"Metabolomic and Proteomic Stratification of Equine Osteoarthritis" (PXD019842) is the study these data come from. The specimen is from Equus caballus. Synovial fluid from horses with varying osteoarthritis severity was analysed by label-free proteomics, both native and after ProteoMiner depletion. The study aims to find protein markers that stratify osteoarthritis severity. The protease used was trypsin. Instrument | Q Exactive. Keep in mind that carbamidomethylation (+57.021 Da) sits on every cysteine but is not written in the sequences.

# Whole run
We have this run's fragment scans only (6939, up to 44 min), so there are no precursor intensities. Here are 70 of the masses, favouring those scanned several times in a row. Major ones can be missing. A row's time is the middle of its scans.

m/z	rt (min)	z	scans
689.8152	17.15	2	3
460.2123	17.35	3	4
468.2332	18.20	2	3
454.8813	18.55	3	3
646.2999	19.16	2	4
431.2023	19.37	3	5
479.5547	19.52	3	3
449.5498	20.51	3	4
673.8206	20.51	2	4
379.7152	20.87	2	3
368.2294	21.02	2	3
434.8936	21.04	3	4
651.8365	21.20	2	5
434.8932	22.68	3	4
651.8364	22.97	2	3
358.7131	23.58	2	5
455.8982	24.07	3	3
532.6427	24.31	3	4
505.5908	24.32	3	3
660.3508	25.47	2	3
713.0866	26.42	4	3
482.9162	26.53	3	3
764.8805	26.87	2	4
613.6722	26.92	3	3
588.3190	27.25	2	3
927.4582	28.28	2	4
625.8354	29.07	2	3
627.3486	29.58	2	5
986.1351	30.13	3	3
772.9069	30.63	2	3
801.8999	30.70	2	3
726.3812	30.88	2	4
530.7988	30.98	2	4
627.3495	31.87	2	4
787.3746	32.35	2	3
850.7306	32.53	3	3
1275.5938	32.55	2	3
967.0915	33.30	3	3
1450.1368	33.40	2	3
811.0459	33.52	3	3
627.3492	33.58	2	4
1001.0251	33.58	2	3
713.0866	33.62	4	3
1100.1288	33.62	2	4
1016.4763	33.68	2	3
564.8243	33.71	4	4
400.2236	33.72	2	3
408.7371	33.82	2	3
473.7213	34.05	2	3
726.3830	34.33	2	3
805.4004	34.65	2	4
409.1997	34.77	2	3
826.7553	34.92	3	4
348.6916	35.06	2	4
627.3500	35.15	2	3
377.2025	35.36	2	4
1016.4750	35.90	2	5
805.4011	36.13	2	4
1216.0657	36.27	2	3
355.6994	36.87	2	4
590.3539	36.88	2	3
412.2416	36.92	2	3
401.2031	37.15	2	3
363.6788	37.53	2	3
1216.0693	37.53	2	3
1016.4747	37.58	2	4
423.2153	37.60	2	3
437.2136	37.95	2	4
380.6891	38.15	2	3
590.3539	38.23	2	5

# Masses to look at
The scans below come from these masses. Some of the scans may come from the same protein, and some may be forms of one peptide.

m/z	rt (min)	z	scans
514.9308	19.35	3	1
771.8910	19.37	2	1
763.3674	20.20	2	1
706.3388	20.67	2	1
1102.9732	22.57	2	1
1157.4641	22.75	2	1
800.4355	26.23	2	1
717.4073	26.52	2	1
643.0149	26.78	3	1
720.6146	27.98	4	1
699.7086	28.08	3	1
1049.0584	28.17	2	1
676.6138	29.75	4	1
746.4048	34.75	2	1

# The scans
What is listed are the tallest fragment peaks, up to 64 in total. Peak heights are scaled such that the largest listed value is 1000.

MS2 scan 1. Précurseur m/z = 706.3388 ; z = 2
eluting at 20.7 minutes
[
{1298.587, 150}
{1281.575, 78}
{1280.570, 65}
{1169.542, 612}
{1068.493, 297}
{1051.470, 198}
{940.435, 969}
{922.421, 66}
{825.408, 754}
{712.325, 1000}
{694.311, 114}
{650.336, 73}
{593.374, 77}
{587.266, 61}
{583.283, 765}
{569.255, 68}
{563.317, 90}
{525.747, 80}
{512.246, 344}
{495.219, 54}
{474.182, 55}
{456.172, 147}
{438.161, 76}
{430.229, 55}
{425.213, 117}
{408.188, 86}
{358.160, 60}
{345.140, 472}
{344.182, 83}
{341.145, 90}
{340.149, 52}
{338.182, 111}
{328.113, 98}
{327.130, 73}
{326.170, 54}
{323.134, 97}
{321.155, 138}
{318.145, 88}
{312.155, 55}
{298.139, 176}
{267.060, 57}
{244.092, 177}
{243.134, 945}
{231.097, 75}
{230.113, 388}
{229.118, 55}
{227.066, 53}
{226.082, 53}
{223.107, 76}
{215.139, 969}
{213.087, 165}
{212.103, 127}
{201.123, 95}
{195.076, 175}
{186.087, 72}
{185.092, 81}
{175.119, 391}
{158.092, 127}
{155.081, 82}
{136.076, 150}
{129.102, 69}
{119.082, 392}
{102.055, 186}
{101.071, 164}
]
Suggested sequence: IETQDIEASSYR [high]
Source protein: Complement C5 (C5, A0A9L0RMF3)
Identified fragments:
[
{1298.587, 150} [y11]
{1281.575, 78} [y11-H2O isotope]
{1280.570, 65} [y11-H2O]
{1169.542, 612} [y10]
{1068.493, 297} [y9]
{1051.470, 198} [y9-NH3]
{940.435, 969} [y8]
{922.421, 66} [y8-H2O]
{825.408, 754} [y7]
{712.325, 1000} [y6]
{694.311, 114} [y6-H2O]
{650.336, 73} [n/a]
{593.374, 77} [n/a]
{587.266, 61} [b5]
{583.283, 765} [y5]
{569.255, 68} [b5-H2O]
{563.317, 90} [n/a]
{525.747, 80} [y9-H2O++]
{512.246, 344} [y4]
{495.219, 54} [y4-NH3]
{474.182, 55} [int(ETQD)]
{456.172, 147} [n/a]
{438.161, 76} [n/a]
{430.229, 55} [n/a]
{425.213, 117} [y3]
{408.188, 86} [y3-NH3]
{358.160, 60} [int(DIE)]
{345.140, 472} [int(TQD)]
{344.182, 83} [b3]
{341.145, 90} [n/a]
{340.149, 52} [int(DIE-H2O)]
{338.182, 111} [y2]
{328.113, 98} [n/a]
{327.130, 73} [int(TQD-H2O)]
{326.170, 54} [b3-H2O]
{323.134, 97} [n/a]
{321.155, 138} [y2-NH3]
{318.145, 88} [n/a]
{312.155, 55} [n/a]
{298.139, 176} [n/a]
{267.060, 57} [n/a]
{244.092, 177} [int(QD)]
{243.134, 945} [b2]
{231.097, 75} [int(ET)]
{230.113, 388} [int(TQ)]
{229.118, 55} [int(DI)]
{227.066, 53} [n/a]
{226.082, 53} [n/a]
{223.107, 76} [n/a]
{215.139, 969} [a2]
{213.087, 165} [int(ET-H2O)]
{212.103, 127} [int(TQ-H2O)]
{201.123, 95} [int(DI-CO)]
{195.076, 175} [n/a]
{186.087, 72} [n/a]
{185.092, 81} [n/a]
{175.119, 391} [y1]
{158.092, 127} [y1-NH3]
{155.081, 82} [n/a]
{136.076, 150} [immonium Y]
{129.102, 69} [n/a]
{119.082, 392} [n/a]
{102.055, 186} [immonium E]
{101.071, 164} [immonium Q]
]

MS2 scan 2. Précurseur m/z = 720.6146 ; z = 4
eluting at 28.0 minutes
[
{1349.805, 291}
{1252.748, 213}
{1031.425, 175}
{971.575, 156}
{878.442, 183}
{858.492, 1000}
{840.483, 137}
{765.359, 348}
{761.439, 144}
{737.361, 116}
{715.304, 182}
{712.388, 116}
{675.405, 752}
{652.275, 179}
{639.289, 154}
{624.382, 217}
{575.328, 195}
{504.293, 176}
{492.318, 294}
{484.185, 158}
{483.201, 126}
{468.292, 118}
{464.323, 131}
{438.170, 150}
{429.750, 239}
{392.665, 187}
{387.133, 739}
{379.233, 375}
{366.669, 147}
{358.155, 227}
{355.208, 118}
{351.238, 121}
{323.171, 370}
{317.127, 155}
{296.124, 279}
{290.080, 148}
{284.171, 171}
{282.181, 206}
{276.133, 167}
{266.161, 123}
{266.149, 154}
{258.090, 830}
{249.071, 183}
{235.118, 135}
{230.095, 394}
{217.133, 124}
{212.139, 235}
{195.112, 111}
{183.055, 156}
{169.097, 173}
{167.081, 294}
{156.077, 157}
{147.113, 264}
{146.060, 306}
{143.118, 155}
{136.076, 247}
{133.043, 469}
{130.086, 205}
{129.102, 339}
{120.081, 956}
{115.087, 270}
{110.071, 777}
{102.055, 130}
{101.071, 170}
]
Suggested sequence: W[+31.9898]SSPPQCVGIPCEPPALIPHGVLAHK [very low]
Source protein: Complement factor H (CFH, F7E3H8), if the peptide is right
Identified fragments:
[
{1349.805, 291} [y13]
{1252.748, 213} [y12]
{1031.425, 175} [b9]
{971.575, 156} [y9]
{878.442, 183} [n/a]
{858.492, 1000} [y8]
{840.483, 137} [n/a]
{765.359, 348} [n/a]
{761.439, 144} [y7]
{737.361, 116} [n/a]
{715.304, 182} [b6]
{712.388, 116} [n/a]
{675.405, 752} [y13++]
{652.275, 179} [int(PCEPPA)]
{639.289, 154} [int(PPQCVG)]
{624.382, 217} [y6]
{575.328, 195} [int(PHGVLA)]
{504.293, 176} [int(PHGVL)]
{492.318, 294} [int(PPALI)]
{484.185, 158} [int(PCEP)]
{483.201, 126} [int(PPQC)]
{468.292, 118} [y4]
{464.323, 131} [n/a]
{438.170, 150} [n/a]
{429.750, 239} [y8++]
{392.665, 187} [n/a]
{387.133, 739} [int(PCE)]
{379.233, 375} [int(PPAL)]
{366.669, 147} [n/a]
{358.155, 227} [n/a]
{355.208, 118} [y3]
{351.238, 121} [n/a]
{323.171, 370} [int(PPQ)]
{317.127, 155} [int(CVG)]
{296.124, 279} [n/a]
{290.080, 148} [n/a]
{284.171, 171} [y2]
{282.181, 206} [int(PAL)]
{276.133, 167} [n/a]
{266.161, 123} [y2-H2O]
{266.149, 154} [int(PPA)]
{258.090, 830} [n/a]
{249.071, 183} [n/a]
{235.118, 135} [n/a]
{230.095, 394} [n/a]
{217.133, 124} [n/a]
{212.139, 235} [n/a]
{195.112, 111} [n/a]
{183.055, 156} [n/a]
{169.097, 173} [n/a]
{167.081, 294} [n/a]
{156.077, 157} [n/a]
{147.113, 264} [y1]
{146.060, 306} [n/a]
{143.118, 155} [n/a]
{136.076, 247} [n/a]
{133.043, 469} [immonium C(cam)]
{130.086, 205} [y1-NH3]
{129.102, 339} [y1-H2O]
{120.081, 956} [n/a]
{115.087, 270} [n/a]
{110.071, 777} [immonium H]
{102.055, 130} [immonium E]
{101.071, 170} [immonium Q]
]

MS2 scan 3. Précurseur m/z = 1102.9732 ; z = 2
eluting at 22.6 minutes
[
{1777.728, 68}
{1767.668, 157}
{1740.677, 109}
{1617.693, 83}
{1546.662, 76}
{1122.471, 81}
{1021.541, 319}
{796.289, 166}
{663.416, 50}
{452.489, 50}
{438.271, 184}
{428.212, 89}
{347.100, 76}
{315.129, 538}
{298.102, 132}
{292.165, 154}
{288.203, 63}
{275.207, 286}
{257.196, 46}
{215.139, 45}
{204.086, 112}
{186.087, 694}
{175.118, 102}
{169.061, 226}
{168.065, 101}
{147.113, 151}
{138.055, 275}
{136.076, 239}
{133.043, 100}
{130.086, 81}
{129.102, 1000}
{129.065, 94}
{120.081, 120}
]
Suggested sequence: GQELCADYSENTFTEYKK and a sodium ion in place of a proton (+21.982 Da), position not fixed by the fragments [fairly high]
Source protein: Vitamin D-binding protein (GC, F6T0P6)
Identified fragments:
[
{1777.728, 68} [y14]
{1767.668, 157} [b15]
{1740.677, 109} [n/a]
{1617.693, 83} [y13]
{1546.662, 76} [y12]
{1122.471, 81} [n/a]
{1021.541, 319} [n/a]
{796.289, 166} [b7]
{663.416, 50} [n/a]
{452.489, 50} [n/a]
{438.271, 184} [y3]
{428.212, 89} [b4]
{347.100, 76} [n/a]
{315.129, 538} [b3]
{298.102, 132} [b3-NH3]
{292.165, 154} [int(YK)]
{288.203, 63} [n/a]
{275.207, 286} [y2]
{257.196, 46} [y2-H2O]
{215.139, 45} [n/a]
{204.086, 112} [n/a]
{186.087, 694} [b2]
{175.118, 102} [n/a]
{169.061, 226} [b2-NH3]
{168.065, 101} [n/a]
{147.113, 151} [y1]
{138.055, 275} [n/a]
{136.076, 239} [immonium Y]
{133.043, 100} [immonium C(cam)]
{130.086, 81} [y1-NH3]
{129.102, 1000} [y1-H2O]
{129.065, 94} [n/a]
{120.081, 120} [immonium F]
]

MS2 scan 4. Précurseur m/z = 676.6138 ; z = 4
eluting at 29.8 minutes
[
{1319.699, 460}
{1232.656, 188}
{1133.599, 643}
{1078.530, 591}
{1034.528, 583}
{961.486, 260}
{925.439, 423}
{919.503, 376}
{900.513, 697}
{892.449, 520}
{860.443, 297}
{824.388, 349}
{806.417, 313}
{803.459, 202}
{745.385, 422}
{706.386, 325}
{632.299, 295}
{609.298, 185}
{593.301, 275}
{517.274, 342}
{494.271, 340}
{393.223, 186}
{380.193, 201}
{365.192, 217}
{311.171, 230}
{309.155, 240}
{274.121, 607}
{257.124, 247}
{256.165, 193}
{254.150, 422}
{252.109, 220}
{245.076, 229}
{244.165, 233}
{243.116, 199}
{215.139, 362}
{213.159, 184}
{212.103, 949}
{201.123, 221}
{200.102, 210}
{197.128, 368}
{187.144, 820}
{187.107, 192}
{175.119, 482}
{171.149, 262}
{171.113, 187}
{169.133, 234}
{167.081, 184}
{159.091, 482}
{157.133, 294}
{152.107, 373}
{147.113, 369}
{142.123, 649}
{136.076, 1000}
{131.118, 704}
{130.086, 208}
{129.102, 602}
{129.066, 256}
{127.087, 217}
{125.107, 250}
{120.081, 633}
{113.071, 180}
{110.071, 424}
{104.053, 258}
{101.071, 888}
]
Suggested sequence: LTGMAFRVPTPNVSVVDLTCRLEK [fairly high]
Source protein: Glyceraldehyde-3-phosphate dehydrogenase (GAPDH, A0A9L0SCR2)
Identified fragments:
[
{1319.699, 460} [y11]
{1232.656, 188} [y10]
{1133.599, 643} [y9]
{1078.530, 591} [n/a]
{1034.528, 583} [y8]
{961.486, 260} [n/a]
{925.439, 423} [n/a]
{919.503, 376} [y7]
{900.513, 697} [n/a]
{892.449, 520} [n/a]
{860.443, 297} [n/a]
{824.388, 349} [n/a]
{806.417, 313} [y6]
{803.459, 202} [n/a]
{745.385, 422} [n/a]
{706.386, 325} [n/a]
{632.299, 295} [n/a]
{609.298, 185} [n/a]
{593.301, 275} [n/a]
{517.274, 342} [n/a]
{494.271, 340} [n/a]
{393.223, 186} [n/a]
{380.193, 201} [n/a]
{365.192, 217} [n/a]
{311.171, 230} [int(PNV)]
{309.155, 240} [n/a]
{274.121, 607} [n/a]
{257.124, 247} [n/a]
{256.165, 193} [n/a]
{254.150, 422} [b3-H2O]
{252.109, 220} [n/a]
{245.076, 229} [n/a]
{244.165, 233} [a3]
{243.116, 199} [n/a]
{215.139, 362} [b2]
{213.159, 184} [n/a]
{212.103, 949} [n/a]
{201.123, 221} [n/a]
{200.102, 210} [n/a]
{197.128, 368} [b2-H2O]
{187.144, 820} [a2]
{187.107, 192} [n/a]
{175.119, 482} [n/a]
{171.149, 262} [n/a]
{171.113, 187} [n/a]
{169.133, 234} [n/a]
{167.081, 184} [n/a]
{159.091, 482} [n/a]
{157.133, 294} [n/a]
{152.107, 373} [n/a]
{147.113, 369} [y1]
{142.123, 649} [n/a]
{136.076, 1000} [n/a]
{131.118, 704} [n/a]
{130.086, 208} [y1-NH3]
{129.102, 602} [y1-H2O]
{129.066, 256} [n/a]
{127.087, 217} [n/a]
{125.107, 250} [n/a]
{120.081, 633} [immonium F]
{113.071, 180} [n/a]
{110.071, 424} [n/a]
{104.053, 258} [immonium M]
{101.071, 888} [n/a]
]

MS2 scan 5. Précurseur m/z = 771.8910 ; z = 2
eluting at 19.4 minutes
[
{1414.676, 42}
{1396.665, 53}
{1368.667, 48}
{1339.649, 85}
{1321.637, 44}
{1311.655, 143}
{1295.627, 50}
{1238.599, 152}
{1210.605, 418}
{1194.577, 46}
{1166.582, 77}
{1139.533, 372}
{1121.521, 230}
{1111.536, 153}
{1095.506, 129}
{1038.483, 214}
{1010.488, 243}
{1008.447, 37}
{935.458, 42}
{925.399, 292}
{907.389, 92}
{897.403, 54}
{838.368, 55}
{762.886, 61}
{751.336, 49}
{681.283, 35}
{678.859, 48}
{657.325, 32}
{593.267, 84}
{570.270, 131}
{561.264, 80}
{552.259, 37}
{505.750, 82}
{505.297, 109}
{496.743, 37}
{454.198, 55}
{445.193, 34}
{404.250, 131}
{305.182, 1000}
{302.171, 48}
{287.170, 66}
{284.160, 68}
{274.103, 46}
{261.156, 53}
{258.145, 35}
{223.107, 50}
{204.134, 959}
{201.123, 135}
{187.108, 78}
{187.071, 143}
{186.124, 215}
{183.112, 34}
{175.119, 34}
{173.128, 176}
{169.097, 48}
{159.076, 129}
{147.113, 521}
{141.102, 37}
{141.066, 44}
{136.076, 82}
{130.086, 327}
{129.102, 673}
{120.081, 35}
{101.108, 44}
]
Suggested sequence: GESYRGTSSITVTGK [high]
Source protein: Plasminogen (PLG, A0A9L0SQ87)
Identified fragments:
[
{1414.676, 42} [n/a]
{1396.665, 53} [b14]
{1368.667, 48} [a14]
{1339.649, 85} [b13]
{1321.637, 44} [b13-H2O]
{1311.655, 143} [a13]
{1295.627, 50} [n/a]
{1238.599, 152} [b12]
{1210.605, 418} [a12]
{1194.577, 46} [n/a]
{1166.582, 77} [n/a]
{1139.533, 372} [b11]
{1121.521, 230} [b11-H2O]
{1111.536, 153} [a11]
{1095.506, 129} [n/a]
{1038.483, 214} [b10]
{1010.488, 243} [a10]
{1008.447, 37} [n/a]
{935.458, 42} [n/a]
{925.399, 292} [b9]
{907.389, 92} [b9-H2O]
{897.403, 54} [a9]
{838.368, 55} [b8]
{762.886, 61} [precursor-H2O++]
{751.336, 49} [b7]
{681.283, 35} [n/a]
{678.859, 48} [y13++]
{657.325, 32} [n/a]
{593.267, 84} [b5]
{570.270, 131} [b11++]
{561.264, 80} [b11-H2O++]
{552.259, 37} [n/a]
{505.750, 82} [n/a]
{505.297, 109} [y5]
{496.743, 37} [n/a]
{454.198, 55} [b9-H2O++]
{445.193, 34} [n/a]
{404.250, 131} [y4]
{305.182, 1000} [y3]
{302.171, 48} [int(SIT)]
{287.170, 66} [y3-H2O]
{284.160, 68} [int(SIT-H2O)]
{274.103, 46} [b3]
{261.156, 53} [n/a]
{258.145, 35} [int(VTG)]
{223.107, 50} [n/a]
{204.134, 959} [y2]
{201.123, 135} [int(SI)]
{187.108, 78} [y2-NH3]
{187.071, 143} [b2]
{186.124, 215} [y2-H2O]
{183.112, 34} [int(SI-H2O)]
{175.119, 34} [n/a]
{173.128, 176} [int(SI-CO)]
{169.097, 48} [n/a]
{159.076, 129} [a2]
{147.113, 521} [y1]
{141.102, 37} [n/a]
{141.066, 44} [n/a]
{136.076, 82} [immonium Y]
{130.086, 327} [y1-NH3]
{129.102, 673} [y1-H2O]
{120.081, 35} [n/a]
{101.108, 44} [immonium K]
]

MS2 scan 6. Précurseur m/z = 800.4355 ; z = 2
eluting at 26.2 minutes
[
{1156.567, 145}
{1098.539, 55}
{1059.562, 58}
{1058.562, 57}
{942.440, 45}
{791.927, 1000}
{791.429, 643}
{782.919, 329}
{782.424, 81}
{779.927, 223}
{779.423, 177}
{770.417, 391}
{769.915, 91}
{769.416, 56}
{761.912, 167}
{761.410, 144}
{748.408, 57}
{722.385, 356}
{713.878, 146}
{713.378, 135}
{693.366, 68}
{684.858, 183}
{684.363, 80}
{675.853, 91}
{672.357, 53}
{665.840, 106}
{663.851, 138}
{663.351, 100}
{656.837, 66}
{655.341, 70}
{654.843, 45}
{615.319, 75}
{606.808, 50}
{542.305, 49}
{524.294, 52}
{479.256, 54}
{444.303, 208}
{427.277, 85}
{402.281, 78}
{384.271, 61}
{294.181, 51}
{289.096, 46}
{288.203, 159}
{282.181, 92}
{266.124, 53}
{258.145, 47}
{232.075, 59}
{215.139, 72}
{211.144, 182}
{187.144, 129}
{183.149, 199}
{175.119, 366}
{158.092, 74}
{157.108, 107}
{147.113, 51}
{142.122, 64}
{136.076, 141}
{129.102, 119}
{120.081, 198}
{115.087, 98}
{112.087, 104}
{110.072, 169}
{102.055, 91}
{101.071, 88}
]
Suggested sequence: LTPLAEEMRDRLR [fairly high]
Source protein: Apolipoprotein A-I (APOA1, A0A9L0RR06)
Identified fragments:
[
{1156.567, 145} [b10]
{1098.539, 55} [n/a]
{1059.562, 58} [n/a]
{1058.562, 57} [n/a]
{942.440, 45} [n/a]
{791.927, 1000} [precursor-NH3++]
{791.429, 643} [precursor-H2O++]
{782.919, 329} [n/a]
{782.424, 81} [n/a]
{779.927, 223} [n/a]
{779.423, 177} [n/a]
{770.417, 391} [n/a]
{769.915, 91} [n/a]
{769.416, 56} [n/a]
{761.912, 167} [n/a]
{761.410, 144} [n/a]
{748.408, 57} [n/a]
{722.385, 356} [n/a]
{713.878, 146} [b12++ isotope]
{713.378, 135} [b12++]
{693.366, 68} [y11++]
{684.858, 183} [y11-NH3++]
{684.363, 80} [y11-H2O++]
{675.853, 91} [n/a]
{672.357, 53} [n/a]
{665.840, 106} [n/a]
{663.851, 138} [n/a]
{663.351, 100} [n/a]
{656.837, 66} [b11++]
{655.341, 70} [n/a]
{654.843, 45} [n/a]
{615.319, 75} [n/a]
{606.808, 50} [n/a]
{542.305, 49} [y4-NH3]
{524.294, 52} [n/a]
{479.256, 54} [y7-H2O++]
{444.303, 208} [y3]
{427.277, 85} [y3-NH3]
{402.281, 78} [n/a]
{384.271, 61} [n/a]
{294.181, 51} [b3-H2O]
{289.096, 46} [n/a]
{288.203, 159} [y2]
{282.181, 92} [int(PLA)]
{266.124, 53} [n/a]
{258.145, 47} [n/a]
{232.075, 59} [n/a]
{215.139, 72} [b2]
{211.144, 182} [int(PL)]
{187.144, 129} [a2]
{183.149, 199} [int(PL-CO)]
{175.119, 366} [y1]
{158.092, 74} [y1-NH3]
{157.108, 107} [y1-H2O]
{147.113, 51} [n/a]
{142.122, 64} [n/a]
{136.076, 141} [n/a]
{129.102, 119} [n/a]
{120.081, 198} [n/a]
{115.087, 98} [n/a]
{112.087, 104} [immonium R-NH3]
{110.072, 169} [n/a]
{102.055, 91} [immonium E]
{101.071, 88} [n/a]
]

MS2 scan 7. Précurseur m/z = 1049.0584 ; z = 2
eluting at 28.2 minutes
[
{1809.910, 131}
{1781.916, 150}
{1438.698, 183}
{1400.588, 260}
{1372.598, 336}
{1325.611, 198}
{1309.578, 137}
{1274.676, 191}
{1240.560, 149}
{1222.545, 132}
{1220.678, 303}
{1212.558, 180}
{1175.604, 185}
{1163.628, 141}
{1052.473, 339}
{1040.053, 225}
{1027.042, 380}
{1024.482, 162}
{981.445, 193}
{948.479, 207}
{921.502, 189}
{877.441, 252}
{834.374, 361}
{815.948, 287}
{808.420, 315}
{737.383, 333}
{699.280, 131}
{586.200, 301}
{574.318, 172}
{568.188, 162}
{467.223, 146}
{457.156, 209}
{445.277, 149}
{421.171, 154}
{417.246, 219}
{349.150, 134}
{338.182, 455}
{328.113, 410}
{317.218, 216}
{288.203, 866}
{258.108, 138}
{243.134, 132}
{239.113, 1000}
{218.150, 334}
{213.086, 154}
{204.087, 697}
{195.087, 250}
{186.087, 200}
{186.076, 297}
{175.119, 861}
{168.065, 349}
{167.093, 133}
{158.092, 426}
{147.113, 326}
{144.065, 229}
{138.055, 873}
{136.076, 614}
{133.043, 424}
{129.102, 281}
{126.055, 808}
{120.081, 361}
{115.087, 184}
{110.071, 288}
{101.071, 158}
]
Suggested sequence: THVESLRVNLAPFSEELR [high]
Source protein: Apolipoprotein A-I (APOA1, A0A9L0RR06)
Identified fragments:
[
{1809.910, 131} [b16]
{1781.916, 150} [a16]
{1438.698, 183} [n/a]
{1400.588, 260} [n/a]
{1372.598, 336} [n/a]
{1325.611, 198} [n/a]
{1309.578, 137} [n/a]
{1274.676, 191} [y11]
{1240.560, 149} [n/a]
{1222.545, 132} [n/a]
{1220.678, 303} [b11]
{1212.558, 180} [n/a]
{1175.604, 185} [y10]
{1163.628, 141} [n/a]
{1052.473, 339} [n/a]
{1040.053, 225} [precursor-H2O++]
{1027.042, 380} [n/a]
{1024.482, 162} [n/a]
{981.445, 193} [n/a]
{948.479, 207} [y8]
{921.502, 189} [n/a]
{877.441, 252} [y7]
{834.374, 361} [n/a]
{815.948, 287} [y14++]
{808.420, 315} [n/a]
{737.383, 333} [n/a]
{699.280, 131} [n/a]
{586.200, 301} [n/a]
{574.318, 172} [n/a]
{568.188, 162} [n/a]
{467.223, 146} [b4]
{457.156, 209} [n/a]
{445.277, 149} [n/a]
{421.171, 154} [n/a]
{417.246, 219} [y3]
{349.150, 134} [n/a]
{338.182, 455} [b3]
{328.113, 410} [n/a]
{317.218, 216} [n/a]
{288.203, 866} [y2]
{258.108, 138} [n/a]
{243.134, 132} [n/a]
{239.113, 1000} [b2]
{218.150, 334} [n/a]
{213.086, 154} [n/a]
{204.087, 697} [n/a]
{195.087, 250} [n/a]
{186.087, 200} [n/a]
{186.076, 297} [n/a]
{175.119, 861} [y1]
{168.065, 349} [n/a]
{167.093, 133} [n/a]
{158.092, 426} [y1-NH3]
{147.113, 326} [n/a]
{144.065, 229} [n/a]
{138.055, 873} [n/a]
{136.076, 614} [n/a]
{133.043, 424} [n/a]
{129.102, 281} [n/a]
{126.055, 808} [n/a]
{120.081, 361} [immonium F]
{115.087, 184} [n/a]
{110.071, 288} [immonium H]
{101.071, 158} [n/a]
]

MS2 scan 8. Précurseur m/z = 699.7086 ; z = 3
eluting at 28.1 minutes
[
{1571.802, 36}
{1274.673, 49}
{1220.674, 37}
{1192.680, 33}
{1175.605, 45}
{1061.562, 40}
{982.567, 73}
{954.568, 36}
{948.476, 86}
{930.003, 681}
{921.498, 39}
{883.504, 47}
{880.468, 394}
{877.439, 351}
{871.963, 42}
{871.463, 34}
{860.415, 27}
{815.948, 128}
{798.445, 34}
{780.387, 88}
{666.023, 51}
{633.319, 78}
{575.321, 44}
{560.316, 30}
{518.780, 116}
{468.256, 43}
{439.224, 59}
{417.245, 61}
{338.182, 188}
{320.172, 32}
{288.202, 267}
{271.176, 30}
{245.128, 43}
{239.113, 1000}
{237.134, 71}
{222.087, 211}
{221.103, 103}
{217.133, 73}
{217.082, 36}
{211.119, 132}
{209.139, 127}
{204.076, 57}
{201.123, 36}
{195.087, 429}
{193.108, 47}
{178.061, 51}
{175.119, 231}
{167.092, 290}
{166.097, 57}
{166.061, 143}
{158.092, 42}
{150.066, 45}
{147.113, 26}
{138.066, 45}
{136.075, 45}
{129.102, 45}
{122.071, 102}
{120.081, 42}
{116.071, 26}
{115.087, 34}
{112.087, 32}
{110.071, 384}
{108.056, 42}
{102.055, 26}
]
The same neutral mass as scan 7, in a different charge state and at about the same time. Recurring here: that scan's y1, y2, y3, y7, y8, y10, y11 and y14++.
Suggested sequence: THVESLRVNLAPFSEELR [high]
Source protein: Apolipoprotein A-I (APOA1, A0A9L0RR06)
Identified fragments:
[
{1571.802, 36} [n/a]
{1274.673, 49} [y11]
{1220.674, 37} [b11]
{1192.680, 33} [a11]
{1175.605, 45} [y10]
{1061.562, 40} [y9]
{982.567, 73} [n/a]
{954.568, 36} [n/a]
{948.476, 86} [y8]
{930.003, 681} [y16++]
{921.498, 39} [y16-NH3++]
{883.504, 47} [n/a]
{880.468, 394} [y15++]
{877.439, 351} [y7]
{871.963, 42} [y15-NH3++]
{871.463, 34} [y15-H2O++]
{860.415, 27} [y7-NH3]
{815.948, 128} [y14++]
{798.445, 34} [n/a]
{780.387, 88} [y6]
{666.023, 51} [y17+++]
{633.319, 78} [y5]
{575.321, 44} [b10++]
{560.316, 30} [n/a]
{518.780, 116} [b9++]
{468.256, 43} [n/a]
{439.224, 59} [y7++]
{417.245, 61} [y3]
{338.182, 188} [b3]
{320.172, 32} [b3-H2O]
{288.202, 267} [y2]
{271.176, 30} [y2-NH3]
{245.128, 43} [int(PF)]
{239.113, 1000} [b2]
{237.134, 71} [int(HV)]
{222.087, 211} [n/a]
{221.103, 103} [b2-H2O]
{217.133, 73} [int(PF-CO)]
{217.082, 36} [int(ES)]
{211.119, 132} [a2]
{209.139, 127} [int(HV-CO)]
{204.076, 57} [n/a]
{201.123, 36} [int(SL)]
{195.087, 429} [n/a]
{193.108, 47} [n/a]
{178.061, 51} [n/a]
{175.119, 231} [y1]
{167.092, 290} [n/a]
{166.097, 57} [n/a]
{166.061, 143} [n/a]
{158.092, 42} [y1-NH3]
{150.066, 45} [n/a]
{147.113, 26} [n/a]
{138.066, 45} [n/a]
{136.075, 45} [n/a]
{129.102, 45} [n/a]
{122.071, 102} [n/a]
{120.081, 42} [immonium F]
{116.071, 26} [n/a]
{115.087, 34} [n/a]
{112.087, 32} [immonium R-NH3]
{110.071, 384} [immonium H]
{108.056, 42} [n/a]
{102.055, 26} [immonium E]
]

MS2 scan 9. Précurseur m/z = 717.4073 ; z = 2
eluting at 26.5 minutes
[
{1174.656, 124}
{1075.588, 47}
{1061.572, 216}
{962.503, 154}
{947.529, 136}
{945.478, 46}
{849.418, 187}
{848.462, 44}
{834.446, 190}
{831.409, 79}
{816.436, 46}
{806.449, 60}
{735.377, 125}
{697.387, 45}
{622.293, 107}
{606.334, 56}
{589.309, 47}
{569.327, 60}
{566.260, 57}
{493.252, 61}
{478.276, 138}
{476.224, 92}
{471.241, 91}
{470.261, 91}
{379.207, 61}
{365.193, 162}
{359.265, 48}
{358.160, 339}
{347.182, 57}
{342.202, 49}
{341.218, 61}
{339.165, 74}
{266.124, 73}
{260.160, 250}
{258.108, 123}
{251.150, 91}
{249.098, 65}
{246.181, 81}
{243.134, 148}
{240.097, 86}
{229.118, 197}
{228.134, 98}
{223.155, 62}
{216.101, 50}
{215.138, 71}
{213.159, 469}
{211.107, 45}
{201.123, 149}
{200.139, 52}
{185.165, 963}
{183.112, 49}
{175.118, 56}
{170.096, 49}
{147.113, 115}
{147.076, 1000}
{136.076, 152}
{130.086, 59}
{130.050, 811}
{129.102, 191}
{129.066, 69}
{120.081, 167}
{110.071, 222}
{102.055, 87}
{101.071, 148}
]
Suggested sequence: VIEQVQHINLLQ [high]
Source protein: Fibrinogen alpha chain (FGA, A0A3Q2HTG2)
Identified fragments:
[
{1174.656, 124} [b10]
{1075.588, 47} [y9-NH3]
{1061.572, 216} [b9]
{962.503, 154} [n/a]
{947.529, 136} [b8]
{945.478, 46} [n/a]
{849.418, 187} [n/a]
{848.462, 44} [y7-NH3]
{834.446, 190} [b7]
{831.409, 79} [n/a]
{816.436, 46} [b7-H2O]
{806.449, 60} [a7]
{735.377, 125} [n/a]
{697.387, 45} [b6]
{622.293, 107} [n/a]
{606.334, 56} [n/a]
{589.309, 47} [n/a]
{569.327, 60} [b5]
{566.260, 57} [n/a]
{493.252, 61} [int(QVQH)]
{478.276, 138} [int(VQHI)]
{476.224, 92} [n/a]
{471.241, 91} [n/a]
{470.261, 91} [b4]
{379.207, 61} [int(QHI)]
{365.193, 162} [int(VQH)]
{359.265, 48} [n/a]
{358.160, 339} [n/a]
{347.182, 57} [n/a]
{342.202, 49} [b3]
{341.218, 61} [int(INL)]
{339.165, 74} [n/a]
{266.124, 73} [int(QH)]
{260.160, 250} [y2]
{258.108, 123} [int(EQ)]
{251.150, 91} [int(HI)]
{249.098, 65} [n/a]
{246.181, 81} [n/a]
{243.134, 148} [y2-NH3]
{240.097, 86} [int(EQ-H2O)]
{229.118, 197} [n/a]
{228.134, 98} [int(QV)]
{223.155, 62} [int(HI-CO)]
{216.101, 50} [n/a]
{215.138, 71} [n/a]
{213.159, 469} [b2]
{211.107, 45} [n/a]
{201.123, 149} [n/a]
{200.139, 52} [int(QV-CO)]
{185.165, 963} [a2]
{183.112, 49} [n/a]
{175.118, 56} [n/a]
{170.096, 49} [n/a]
{147.113, 115} [n/a]
{147.076, 1000} [y1]
{136.076, 152} [n/a]
{130.086, 59} [n/a]
{130.050, 811} [y1-NH3]
{129.102, 191} [n/a]
{129.066, 69} [y1-H2O]
{120.081, 167} [n/a]
{110.071, 222} [immonium H]
{102.055, 87} [immonium E]
{101.071, 148} [immonium Q]
]

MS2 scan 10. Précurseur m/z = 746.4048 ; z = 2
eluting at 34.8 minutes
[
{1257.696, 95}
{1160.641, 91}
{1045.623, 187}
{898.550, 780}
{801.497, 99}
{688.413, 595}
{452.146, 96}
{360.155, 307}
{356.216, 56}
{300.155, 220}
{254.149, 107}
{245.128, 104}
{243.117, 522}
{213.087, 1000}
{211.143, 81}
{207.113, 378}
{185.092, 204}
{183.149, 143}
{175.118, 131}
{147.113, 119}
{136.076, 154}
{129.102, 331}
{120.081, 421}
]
Suggested sequence: no peptide assigned

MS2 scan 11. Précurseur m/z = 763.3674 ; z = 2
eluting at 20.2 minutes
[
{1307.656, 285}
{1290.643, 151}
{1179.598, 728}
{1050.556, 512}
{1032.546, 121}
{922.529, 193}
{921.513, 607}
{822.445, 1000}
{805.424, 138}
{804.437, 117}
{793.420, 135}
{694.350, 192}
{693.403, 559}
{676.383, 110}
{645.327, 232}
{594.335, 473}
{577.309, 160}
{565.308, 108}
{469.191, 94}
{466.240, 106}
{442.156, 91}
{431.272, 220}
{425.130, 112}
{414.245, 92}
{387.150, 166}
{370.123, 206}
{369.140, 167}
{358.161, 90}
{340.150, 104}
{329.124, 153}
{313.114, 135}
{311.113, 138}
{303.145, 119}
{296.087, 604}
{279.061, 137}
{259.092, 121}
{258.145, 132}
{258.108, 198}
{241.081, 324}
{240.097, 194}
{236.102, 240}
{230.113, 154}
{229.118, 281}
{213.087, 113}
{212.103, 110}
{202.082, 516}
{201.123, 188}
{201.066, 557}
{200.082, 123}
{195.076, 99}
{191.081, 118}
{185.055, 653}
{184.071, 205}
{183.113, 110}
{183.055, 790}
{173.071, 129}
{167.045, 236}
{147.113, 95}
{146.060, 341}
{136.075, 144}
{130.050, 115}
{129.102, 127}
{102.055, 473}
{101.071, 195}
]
Suggested sequence: W[+31.9898]QEEVEVYRQK [fairly high]
Source protein: Apolipoprotein A-I (APOA1, A0A9L0RR06)
Identified fragments:
[
{1307.656, 285} [y10]
{1290.643, 151} [n/a]
{1179.598, 728} [y9]
{1050.556, 512} [y8]
{1032.546, 121} [y8-H2O]
{922.529, 193} [n/a]
{921.513, 607} [y7]
{822.445, 1000} [y6]
{805.424, 138} [y6-NH3]
{804.437, 117} [y6-H2O]
{793.420, 135} [n/a]
{694.350, 192} [n/a]
{693.403, 559} [y5]
{676.383, 110} [y5-NH3]
{645.327, 232} [y10-H2O++]
{594.335, 473} [y4]
{577.309, 160} [y4-NH3]
{565.308, 108} [n/a]
{469.191, 94} [n/a]
{466.240, 106} [n/a]
{442.156, 91} [n/a]
{431.272, 220} [y3]
{425.130, 112} [n/a]
{414.245, 92} [y3-NH3]
{387.150, 166} [int(QEE)]
{370.123, 206} [n/a]
{369.140, 167} [int(QEE-H2O)]
{358.161, 90} [int(EEV)]
{340.150, 104} [int(EEV-H2O)]
{329.124, 153} [b2-H2O]
{313.114, 135} [n/a]
{311.113, 138} [n/a]
{303.145, 119} [n/a]
{296.087, 604} [n/a]
{279.061, 137} [n/a]
{259.092, 121} [n/a]
{258.145, 132} [y2-NH3]
{258.108, 198} [n/a]
{241.081, 324} [n/a]
{240.097, 194} [n/a]
{236.102, 240} [n/a]
{230.113, 154} [n/a]
{229.118, 281} [n/a]
{213.087, 113} [n/a]
{212.103, 110} [n/a]
{202.082, 516} [n/a]
{201.123, 188} [n/a]
{201.066, 557} [n/a]
{200.082, 123} [n/a]
{195.076, 99} [n/a]
{191.081, 118} [a1]
{185.055, 653} [n/a]
{184.071, 205} [n/a]
{183.113, 110} [n/a]
{183.055, 790} [n/a]
{173.071, 129} [n/a]
{167.045, 236} [n/a]
{147.113, 95} [y1]
{146.060, 341} [n/a]
{136.075, 144} [immonium Y]
{130.050, 115} [n/a]
{129.102, 127} [y1-H2O]
{102.055, 473} [immonium E]
{101.071, 195} [immonium Q]
]

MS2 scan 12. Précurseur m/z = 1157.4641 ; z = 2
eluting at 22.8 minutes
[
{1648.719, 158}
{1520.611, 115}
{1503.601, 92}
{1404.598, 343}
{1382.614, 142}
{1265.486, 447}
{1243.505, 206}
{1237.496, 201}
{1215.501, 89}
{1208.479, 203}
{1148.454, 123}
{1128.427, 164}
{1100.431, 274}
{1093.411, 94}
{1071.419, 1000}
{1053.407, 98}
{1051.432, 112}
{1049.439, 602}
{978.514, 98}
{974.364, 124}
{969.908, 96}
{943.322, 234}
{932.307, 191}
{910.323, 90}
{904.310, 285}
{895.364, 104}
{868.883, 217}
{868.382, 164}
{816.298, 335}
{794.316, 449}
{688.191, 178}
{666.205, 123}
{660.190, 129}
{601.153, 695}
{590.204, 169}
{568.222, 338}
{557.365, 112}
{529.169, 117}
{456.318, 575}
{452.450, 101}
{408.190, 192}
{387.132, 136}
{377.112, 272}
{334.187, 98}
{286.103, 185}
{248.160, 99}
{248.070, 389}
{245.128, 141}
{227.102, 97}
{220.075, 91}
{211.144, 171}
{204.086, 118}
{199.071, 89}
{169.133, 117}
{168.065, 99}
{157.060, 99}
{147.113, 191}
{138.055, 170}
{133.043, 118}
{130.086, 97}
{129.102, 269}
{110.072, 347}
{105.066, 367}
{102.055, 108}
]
Suggested sequence: not identified

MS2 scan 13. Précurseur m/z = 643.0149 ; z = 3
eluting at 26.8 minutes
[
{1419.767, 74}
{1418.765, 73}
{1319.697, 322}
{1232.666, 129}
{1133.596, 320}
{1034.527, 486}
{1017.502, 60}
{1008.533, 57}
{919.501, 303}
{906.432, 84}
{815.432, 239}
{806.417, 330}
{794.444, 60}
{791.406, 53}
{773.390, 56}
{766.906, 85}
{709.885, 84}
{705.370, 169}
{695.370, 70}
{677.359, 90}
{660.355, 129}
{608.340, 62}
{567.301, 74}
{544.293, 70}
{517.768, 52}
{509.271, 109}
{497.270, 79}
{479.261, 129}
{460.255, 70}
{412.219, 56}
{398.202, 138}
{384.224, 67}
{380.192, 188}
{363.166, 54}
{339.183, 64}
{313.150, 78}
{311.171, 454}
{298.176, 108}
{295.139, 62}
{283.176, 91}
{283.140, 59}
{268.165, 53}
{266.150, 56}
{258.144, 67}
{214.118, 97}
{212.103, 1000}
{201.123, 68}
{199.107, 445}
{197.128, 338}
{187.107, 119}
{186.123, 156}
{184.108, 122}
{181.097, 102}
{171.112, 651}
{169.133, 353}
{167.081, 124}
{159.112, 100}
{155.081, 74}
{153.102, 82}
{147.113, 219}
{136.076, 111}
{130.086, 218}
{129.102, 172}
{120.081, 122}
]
Against scan 4, this peptide measures about 776.40 Da lighter. The peaks in common include scan 4's y1, y6, y7, y8, y9, y10 and y11.
Suggested sequence: VPTPNVSVVDLTCRLEK [high]
Source protein: Glyceraldehyde-3-phosphate dehydrogenase (GAPDH, A0A9L0SCR2)
Identified fragments:
[
{1419.767, 74} [y12 isotope]
{1418.765, 73} [y12]
{1319.697, 322} [y11]
{1232.666, 129} [y10]
{1133.596, 320} [y9]
{1034.527, 486} [y8]
{1017.502, 60} [y8-NH3]
{1008.533, 57} [b10]
{919.501, 303} [y7]
{906.432, 84} [n/a]
{815.432, 239} [y14++]
{806.417, 330} [y6]
{794.444, 60} [b8]
{791.406, 53} [n/a]
{773.390, 56} [n/a]
{766.906, 85} [y13++]
{709.885, 84} [y12++]
{705.370, 169} [y5]
{695.370, 70} [b7]
{677.359, 90} [b7-H2O]
{660.355, 129} [y11++]
{608.340, 62} [b6]
{567.301, 74} [y9++]
{544.293, 70} [n/a]
{517.768, 52} [y8++]
{509.271, 109} [b5]
{497.270, 79} [int(PNVSV)]
{479.261, 129} [n/a]
{460.255, 70} [y7++]
{412.219, 56} [int(TPNV)]
{398.202, 138} [int(PNVS)]
{384.224, 67} [n/a]
{380.192, 188} [n/a]
{363.166, 54} [n/a]
{339.183, 64} [n/a]
{313.150, 78} [int(TPN)]
{311.171, 454} [int(PNV)]
{298.176, 108} [b3]
{295.139, 62} [int(TPN-H2O)]
{283.176, 91} [n/a]
{283.140, 59} [n/a]
{268.165, 53} [n/a]
{266.150, 56} [n/a]
{258.144, 67} [y2-H2O]
{214.118, 97} [int(NV)]
{212.103, 1000} [int(PN)]
{201.123, 68} [n/a]
{199.107, 445} [int(PT)]
{197.128, 338} [b2]
{187.107, 119} [int(VS)]
{186.123, 156} [int(NV-CO)]
{184.108, 122} [int(PN-CO)]
{181.097, 102} [int(PT-H2O)]
{171.112, 651} [int(PT-CO)]
{169.133, 353} [a2]
{167.081, 124} [n/a]
{159.112, 100} [int(VS-CO)]
{155.081, 74} [n/a]
{153.102, 82} [n/a]
{147.113, 219} [y1]
{136.076, 111} [n/a]
{130.086, 218} [y1-NH3]
{129.102, 172} [y1-H2O]
{120.081, 122} [n/a]
]

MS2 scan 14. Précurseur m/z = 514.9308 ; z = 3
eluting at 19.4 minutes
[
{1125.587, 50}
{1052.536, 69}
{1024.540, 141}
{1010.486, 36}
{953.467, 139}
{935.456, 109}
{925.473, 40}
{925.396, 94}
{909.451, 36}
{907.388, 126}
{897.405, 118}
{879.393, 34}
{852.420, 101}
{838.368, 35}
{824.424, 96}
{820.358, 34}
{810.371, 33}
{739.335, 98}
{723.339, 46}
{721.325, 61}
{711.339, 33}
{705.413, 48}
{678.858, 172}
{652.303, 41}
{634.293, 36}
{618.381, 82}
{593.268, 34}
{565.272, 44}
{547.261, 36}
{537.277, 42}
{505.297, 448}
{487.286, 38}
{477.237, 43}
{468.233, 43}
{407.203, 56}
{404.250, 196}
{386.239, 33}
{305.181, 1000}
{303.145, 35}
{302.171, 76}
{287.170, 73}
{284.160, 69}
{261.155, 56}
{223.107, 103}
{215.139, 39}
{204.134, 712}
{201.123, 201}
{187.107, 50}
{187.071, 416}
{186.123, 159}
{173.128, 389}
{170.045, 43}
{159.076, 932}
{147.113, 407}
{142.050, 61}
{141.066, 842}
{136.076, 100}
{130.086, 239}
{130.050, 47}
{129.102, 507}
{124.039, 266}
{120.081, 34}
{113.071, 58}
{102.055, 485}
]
Same neutral mass as scan 5, at another charge and at about the same time. The peaks in common include that scan's b8, b9, y1, y2, y3, y4, y5 and y13++.
Suggested sequence: GESYRGTSSITVTGK [high]
Source protein: Plasminogen (PLG, A0A9L0SQ87)
Identified fragments:
[
{1125.587, 50} [n/a]
{1052.536, 69} [n/a]
{1024.540, 141} [n/a]
{1010.486, 36} [n/a]
{953.467, 139} [n/a]
{935.456, 109} [n/a]
{925.473, 40} [n/a]
{925.396, 94} [b9]
{909.451, 36} [n/a]
{907.388, 126} [b9-H2O]
{897.405, 118} [a9]
{879.393, 34} [n/a]
{852.420, 101} [n/a]
{838.368, 35} [b8]
{824.424, 96} [n/a]
{820.358, 34} [b8-H2O]
{810.371, 33} [a8]
{739.335, 98} [n/a]
{723.339, 46} [n/a]
{721.325, 61} [n/a]
{711.339, 33} [n/a]
{705.413, 48} [y7]
{678.858, 172} [y13++]
{652.303, 41} [n/a]
{634.293, 36} [n/a]
{618.381, 82} [y6]
{593.268, 34} [b5]
{565.272, 44} [a5]
{547.261, 36} [n/a]
{537.277, 42} [n/a]
{505.297, 448} [y5]
{487.286, 38} [y5-H2O]
{477.237, 43} [n/a]
{468.233, 43} [n/a]
{407.203, 56} [int(SYR)]
{404.250, 196} [y4]
{386.239, 33} [y4-H2O]
{305.181, 1000} [y3]
{303.145, 35} [n/a]
{302.171, 76} [int(SIT)]
{287.170, 73} [y3-H2O]
{284.160, 69} [int(SIT-H2O)]
{261.155, 56} [n/a]
{223.107, 103} [n/a]
{215.139, 39} [int(IT)]
{204.134, 712} [y2]
{201.123, 201} [int(SI)]
{187.107, 50} [y2-NH3]
{187.071, 416} [b2]
{186.123, 159} [y2-H2O]
{173.128, 389} [int(SI-CO)]
{170.045, 43} [n/a]
{159.076, 932} [a2]
{147.113, 407} [y1]
{142.050, 61} [n/a]
{141.066, 842} [n/a]
{136.076, 100} [immonium Y]
{130.086, 239} [y1-NH3]
{130.050, 47} [n/a]
{129.102, 507} [y1-H2O]
{124.039, 266} [n/a]
{120.081, 34} [n/a]
{113.071, 58} [n/a]
{102.055, 485} [immonium E]
]

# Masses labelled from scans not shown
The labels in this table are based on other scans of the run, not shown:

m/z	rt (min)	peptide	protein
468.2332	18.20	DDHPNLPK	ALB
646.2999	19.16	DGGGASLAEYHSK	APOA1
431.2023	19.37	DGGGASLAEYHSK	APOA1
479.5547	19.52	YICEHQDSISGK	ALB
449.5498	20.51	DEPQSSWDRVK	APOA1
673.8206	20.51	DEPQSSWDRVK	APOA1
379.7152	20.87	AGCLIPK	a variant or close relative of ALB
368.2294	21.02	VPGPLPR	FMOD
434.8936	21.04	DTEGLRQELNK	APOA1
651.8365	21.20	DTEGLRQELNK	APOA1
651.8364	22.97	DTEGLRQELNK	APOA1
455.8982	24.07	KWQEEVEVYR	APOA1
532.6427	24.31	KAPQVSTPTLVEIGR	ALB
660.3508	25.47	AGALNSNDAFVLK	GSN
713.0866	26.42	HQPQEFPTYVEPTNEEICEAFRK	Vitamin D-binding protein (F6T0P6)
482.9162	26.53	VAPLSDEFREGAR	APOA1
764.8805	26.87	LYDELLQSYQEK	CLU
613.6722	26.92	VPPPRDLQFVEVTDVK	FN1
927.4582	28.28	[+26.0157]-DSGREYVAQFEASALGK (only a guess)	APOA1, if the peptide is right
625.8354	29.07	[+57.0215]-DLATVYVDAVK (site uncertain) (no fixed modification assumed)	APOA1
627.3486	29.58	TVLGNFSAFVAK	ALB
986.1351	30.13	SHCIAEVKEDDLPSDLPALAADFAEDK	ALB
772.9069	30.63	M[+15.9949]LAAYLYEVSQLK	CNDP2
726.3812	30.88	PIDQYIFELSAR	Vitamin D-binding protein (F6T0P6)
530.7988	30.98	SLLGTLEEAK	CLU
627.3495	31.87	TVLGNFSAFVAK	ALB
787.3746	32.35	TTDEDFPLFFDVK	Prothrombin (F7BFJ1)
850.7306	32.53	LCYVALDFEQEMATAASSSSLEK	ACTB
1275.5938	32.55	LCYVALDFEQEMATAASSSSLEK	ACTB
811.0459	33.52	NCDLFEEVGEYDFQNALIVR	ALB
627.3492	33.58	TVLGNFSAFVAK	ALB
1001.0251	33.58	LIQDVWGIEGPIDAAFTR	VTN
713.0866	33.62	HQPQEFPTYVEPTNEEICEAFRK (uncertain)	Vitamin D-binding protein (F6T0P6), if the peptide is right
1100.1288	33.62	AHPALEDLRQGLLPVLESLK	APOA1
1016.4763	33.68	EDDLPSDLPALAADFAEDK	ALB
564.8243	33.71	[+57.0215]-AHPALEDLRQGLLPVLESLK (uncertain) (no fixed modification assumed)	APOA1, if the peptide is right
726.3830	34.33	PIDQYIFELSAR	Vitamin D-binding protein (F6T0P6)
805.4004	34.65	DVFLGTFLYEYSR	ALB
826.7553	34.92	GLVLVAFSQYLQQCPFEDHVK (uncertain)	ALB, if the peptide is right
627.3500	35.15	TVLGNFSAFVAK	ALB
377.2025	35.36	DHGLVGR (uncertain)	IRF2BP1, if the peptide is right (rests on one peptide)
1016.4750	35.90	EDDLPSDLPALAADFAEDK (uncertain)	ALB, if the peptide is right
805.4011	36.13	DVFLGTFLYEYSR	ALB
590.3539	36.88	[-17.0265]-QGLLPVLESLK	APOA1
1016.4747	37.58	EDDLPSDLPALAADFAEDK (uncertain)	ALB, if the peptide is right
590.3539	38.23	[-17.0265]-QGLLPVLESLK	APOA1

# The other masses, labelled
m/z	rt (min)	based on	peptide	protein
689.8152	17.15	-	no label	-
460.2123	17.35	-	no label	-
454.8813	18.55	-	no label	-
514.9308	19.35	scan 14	GESYRGTSSITVTGK	PLG
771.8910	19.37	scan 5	GESYRGTSSITVTGK	PLG
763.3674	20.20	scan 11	W[+31.9898]QEEVEVYRQK	APOA1
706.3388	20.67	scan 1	IETQDIEASSYR	Complement C5 (A0A9L0RMF3)
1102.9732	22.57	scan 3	GQELCADYSENTFTEYKK with a sodium ion in place of a proton (+21.982 Da) (unlocalised)	Vitamin D-binding protein (F6T0P6)
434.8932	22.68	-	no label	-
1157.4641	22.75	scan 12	no label	-
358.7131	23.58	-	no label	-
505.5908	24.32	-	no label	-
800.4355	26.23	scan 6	LTPLAEEMRDRLR	APOA1
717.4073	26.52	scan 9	VIEQVQHINLLQ	FGA
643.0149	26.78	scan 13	VPTPNVSVVDLTCRLEK	GAPDH
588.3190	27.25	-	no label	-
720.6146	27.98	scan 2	W[+31.9898]SSPPQCVGIPCEPPALIPHGVLAHK (only a guess)	CFH, if the peptide is right
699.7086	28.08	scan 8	THVESLRVNLAPFSEELR	APOA1
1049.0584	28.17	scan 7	THVESLRVNLAPFSEELR	APOA1
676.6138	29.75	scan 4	LTGMAFRVPTPNVSVVDLTCRLEK	GAPDH
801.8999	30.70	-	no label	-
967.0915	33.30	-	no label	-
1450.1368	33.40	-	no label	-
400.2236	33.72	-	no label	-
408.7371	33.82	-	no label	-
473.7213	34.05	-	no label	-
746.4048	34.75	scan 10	no label	-
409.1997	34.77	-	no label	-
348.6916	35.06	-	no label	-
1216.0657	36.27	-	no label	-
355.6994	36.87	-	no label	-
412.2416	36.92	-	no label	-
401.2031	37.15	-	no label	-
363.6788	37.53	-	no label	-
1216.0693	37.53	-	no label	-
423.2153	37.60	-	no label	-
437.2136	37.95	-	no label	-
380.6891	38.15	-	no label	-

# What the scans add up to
- Scans 4 and 13: 2 peptides of Glyceraldehyde-3-phosphate dehydrogenase (GAPDH, A0A9L0SCR2). These scans cover residues 240-263 of its 347 residues.
- Scans 6, 7, 8 and 11: 3 peptides of Apolipoprotein A-I (APOA1, A0A9L0RR06). These scans cover residues 131-141 and 149-179 of its 251 residues.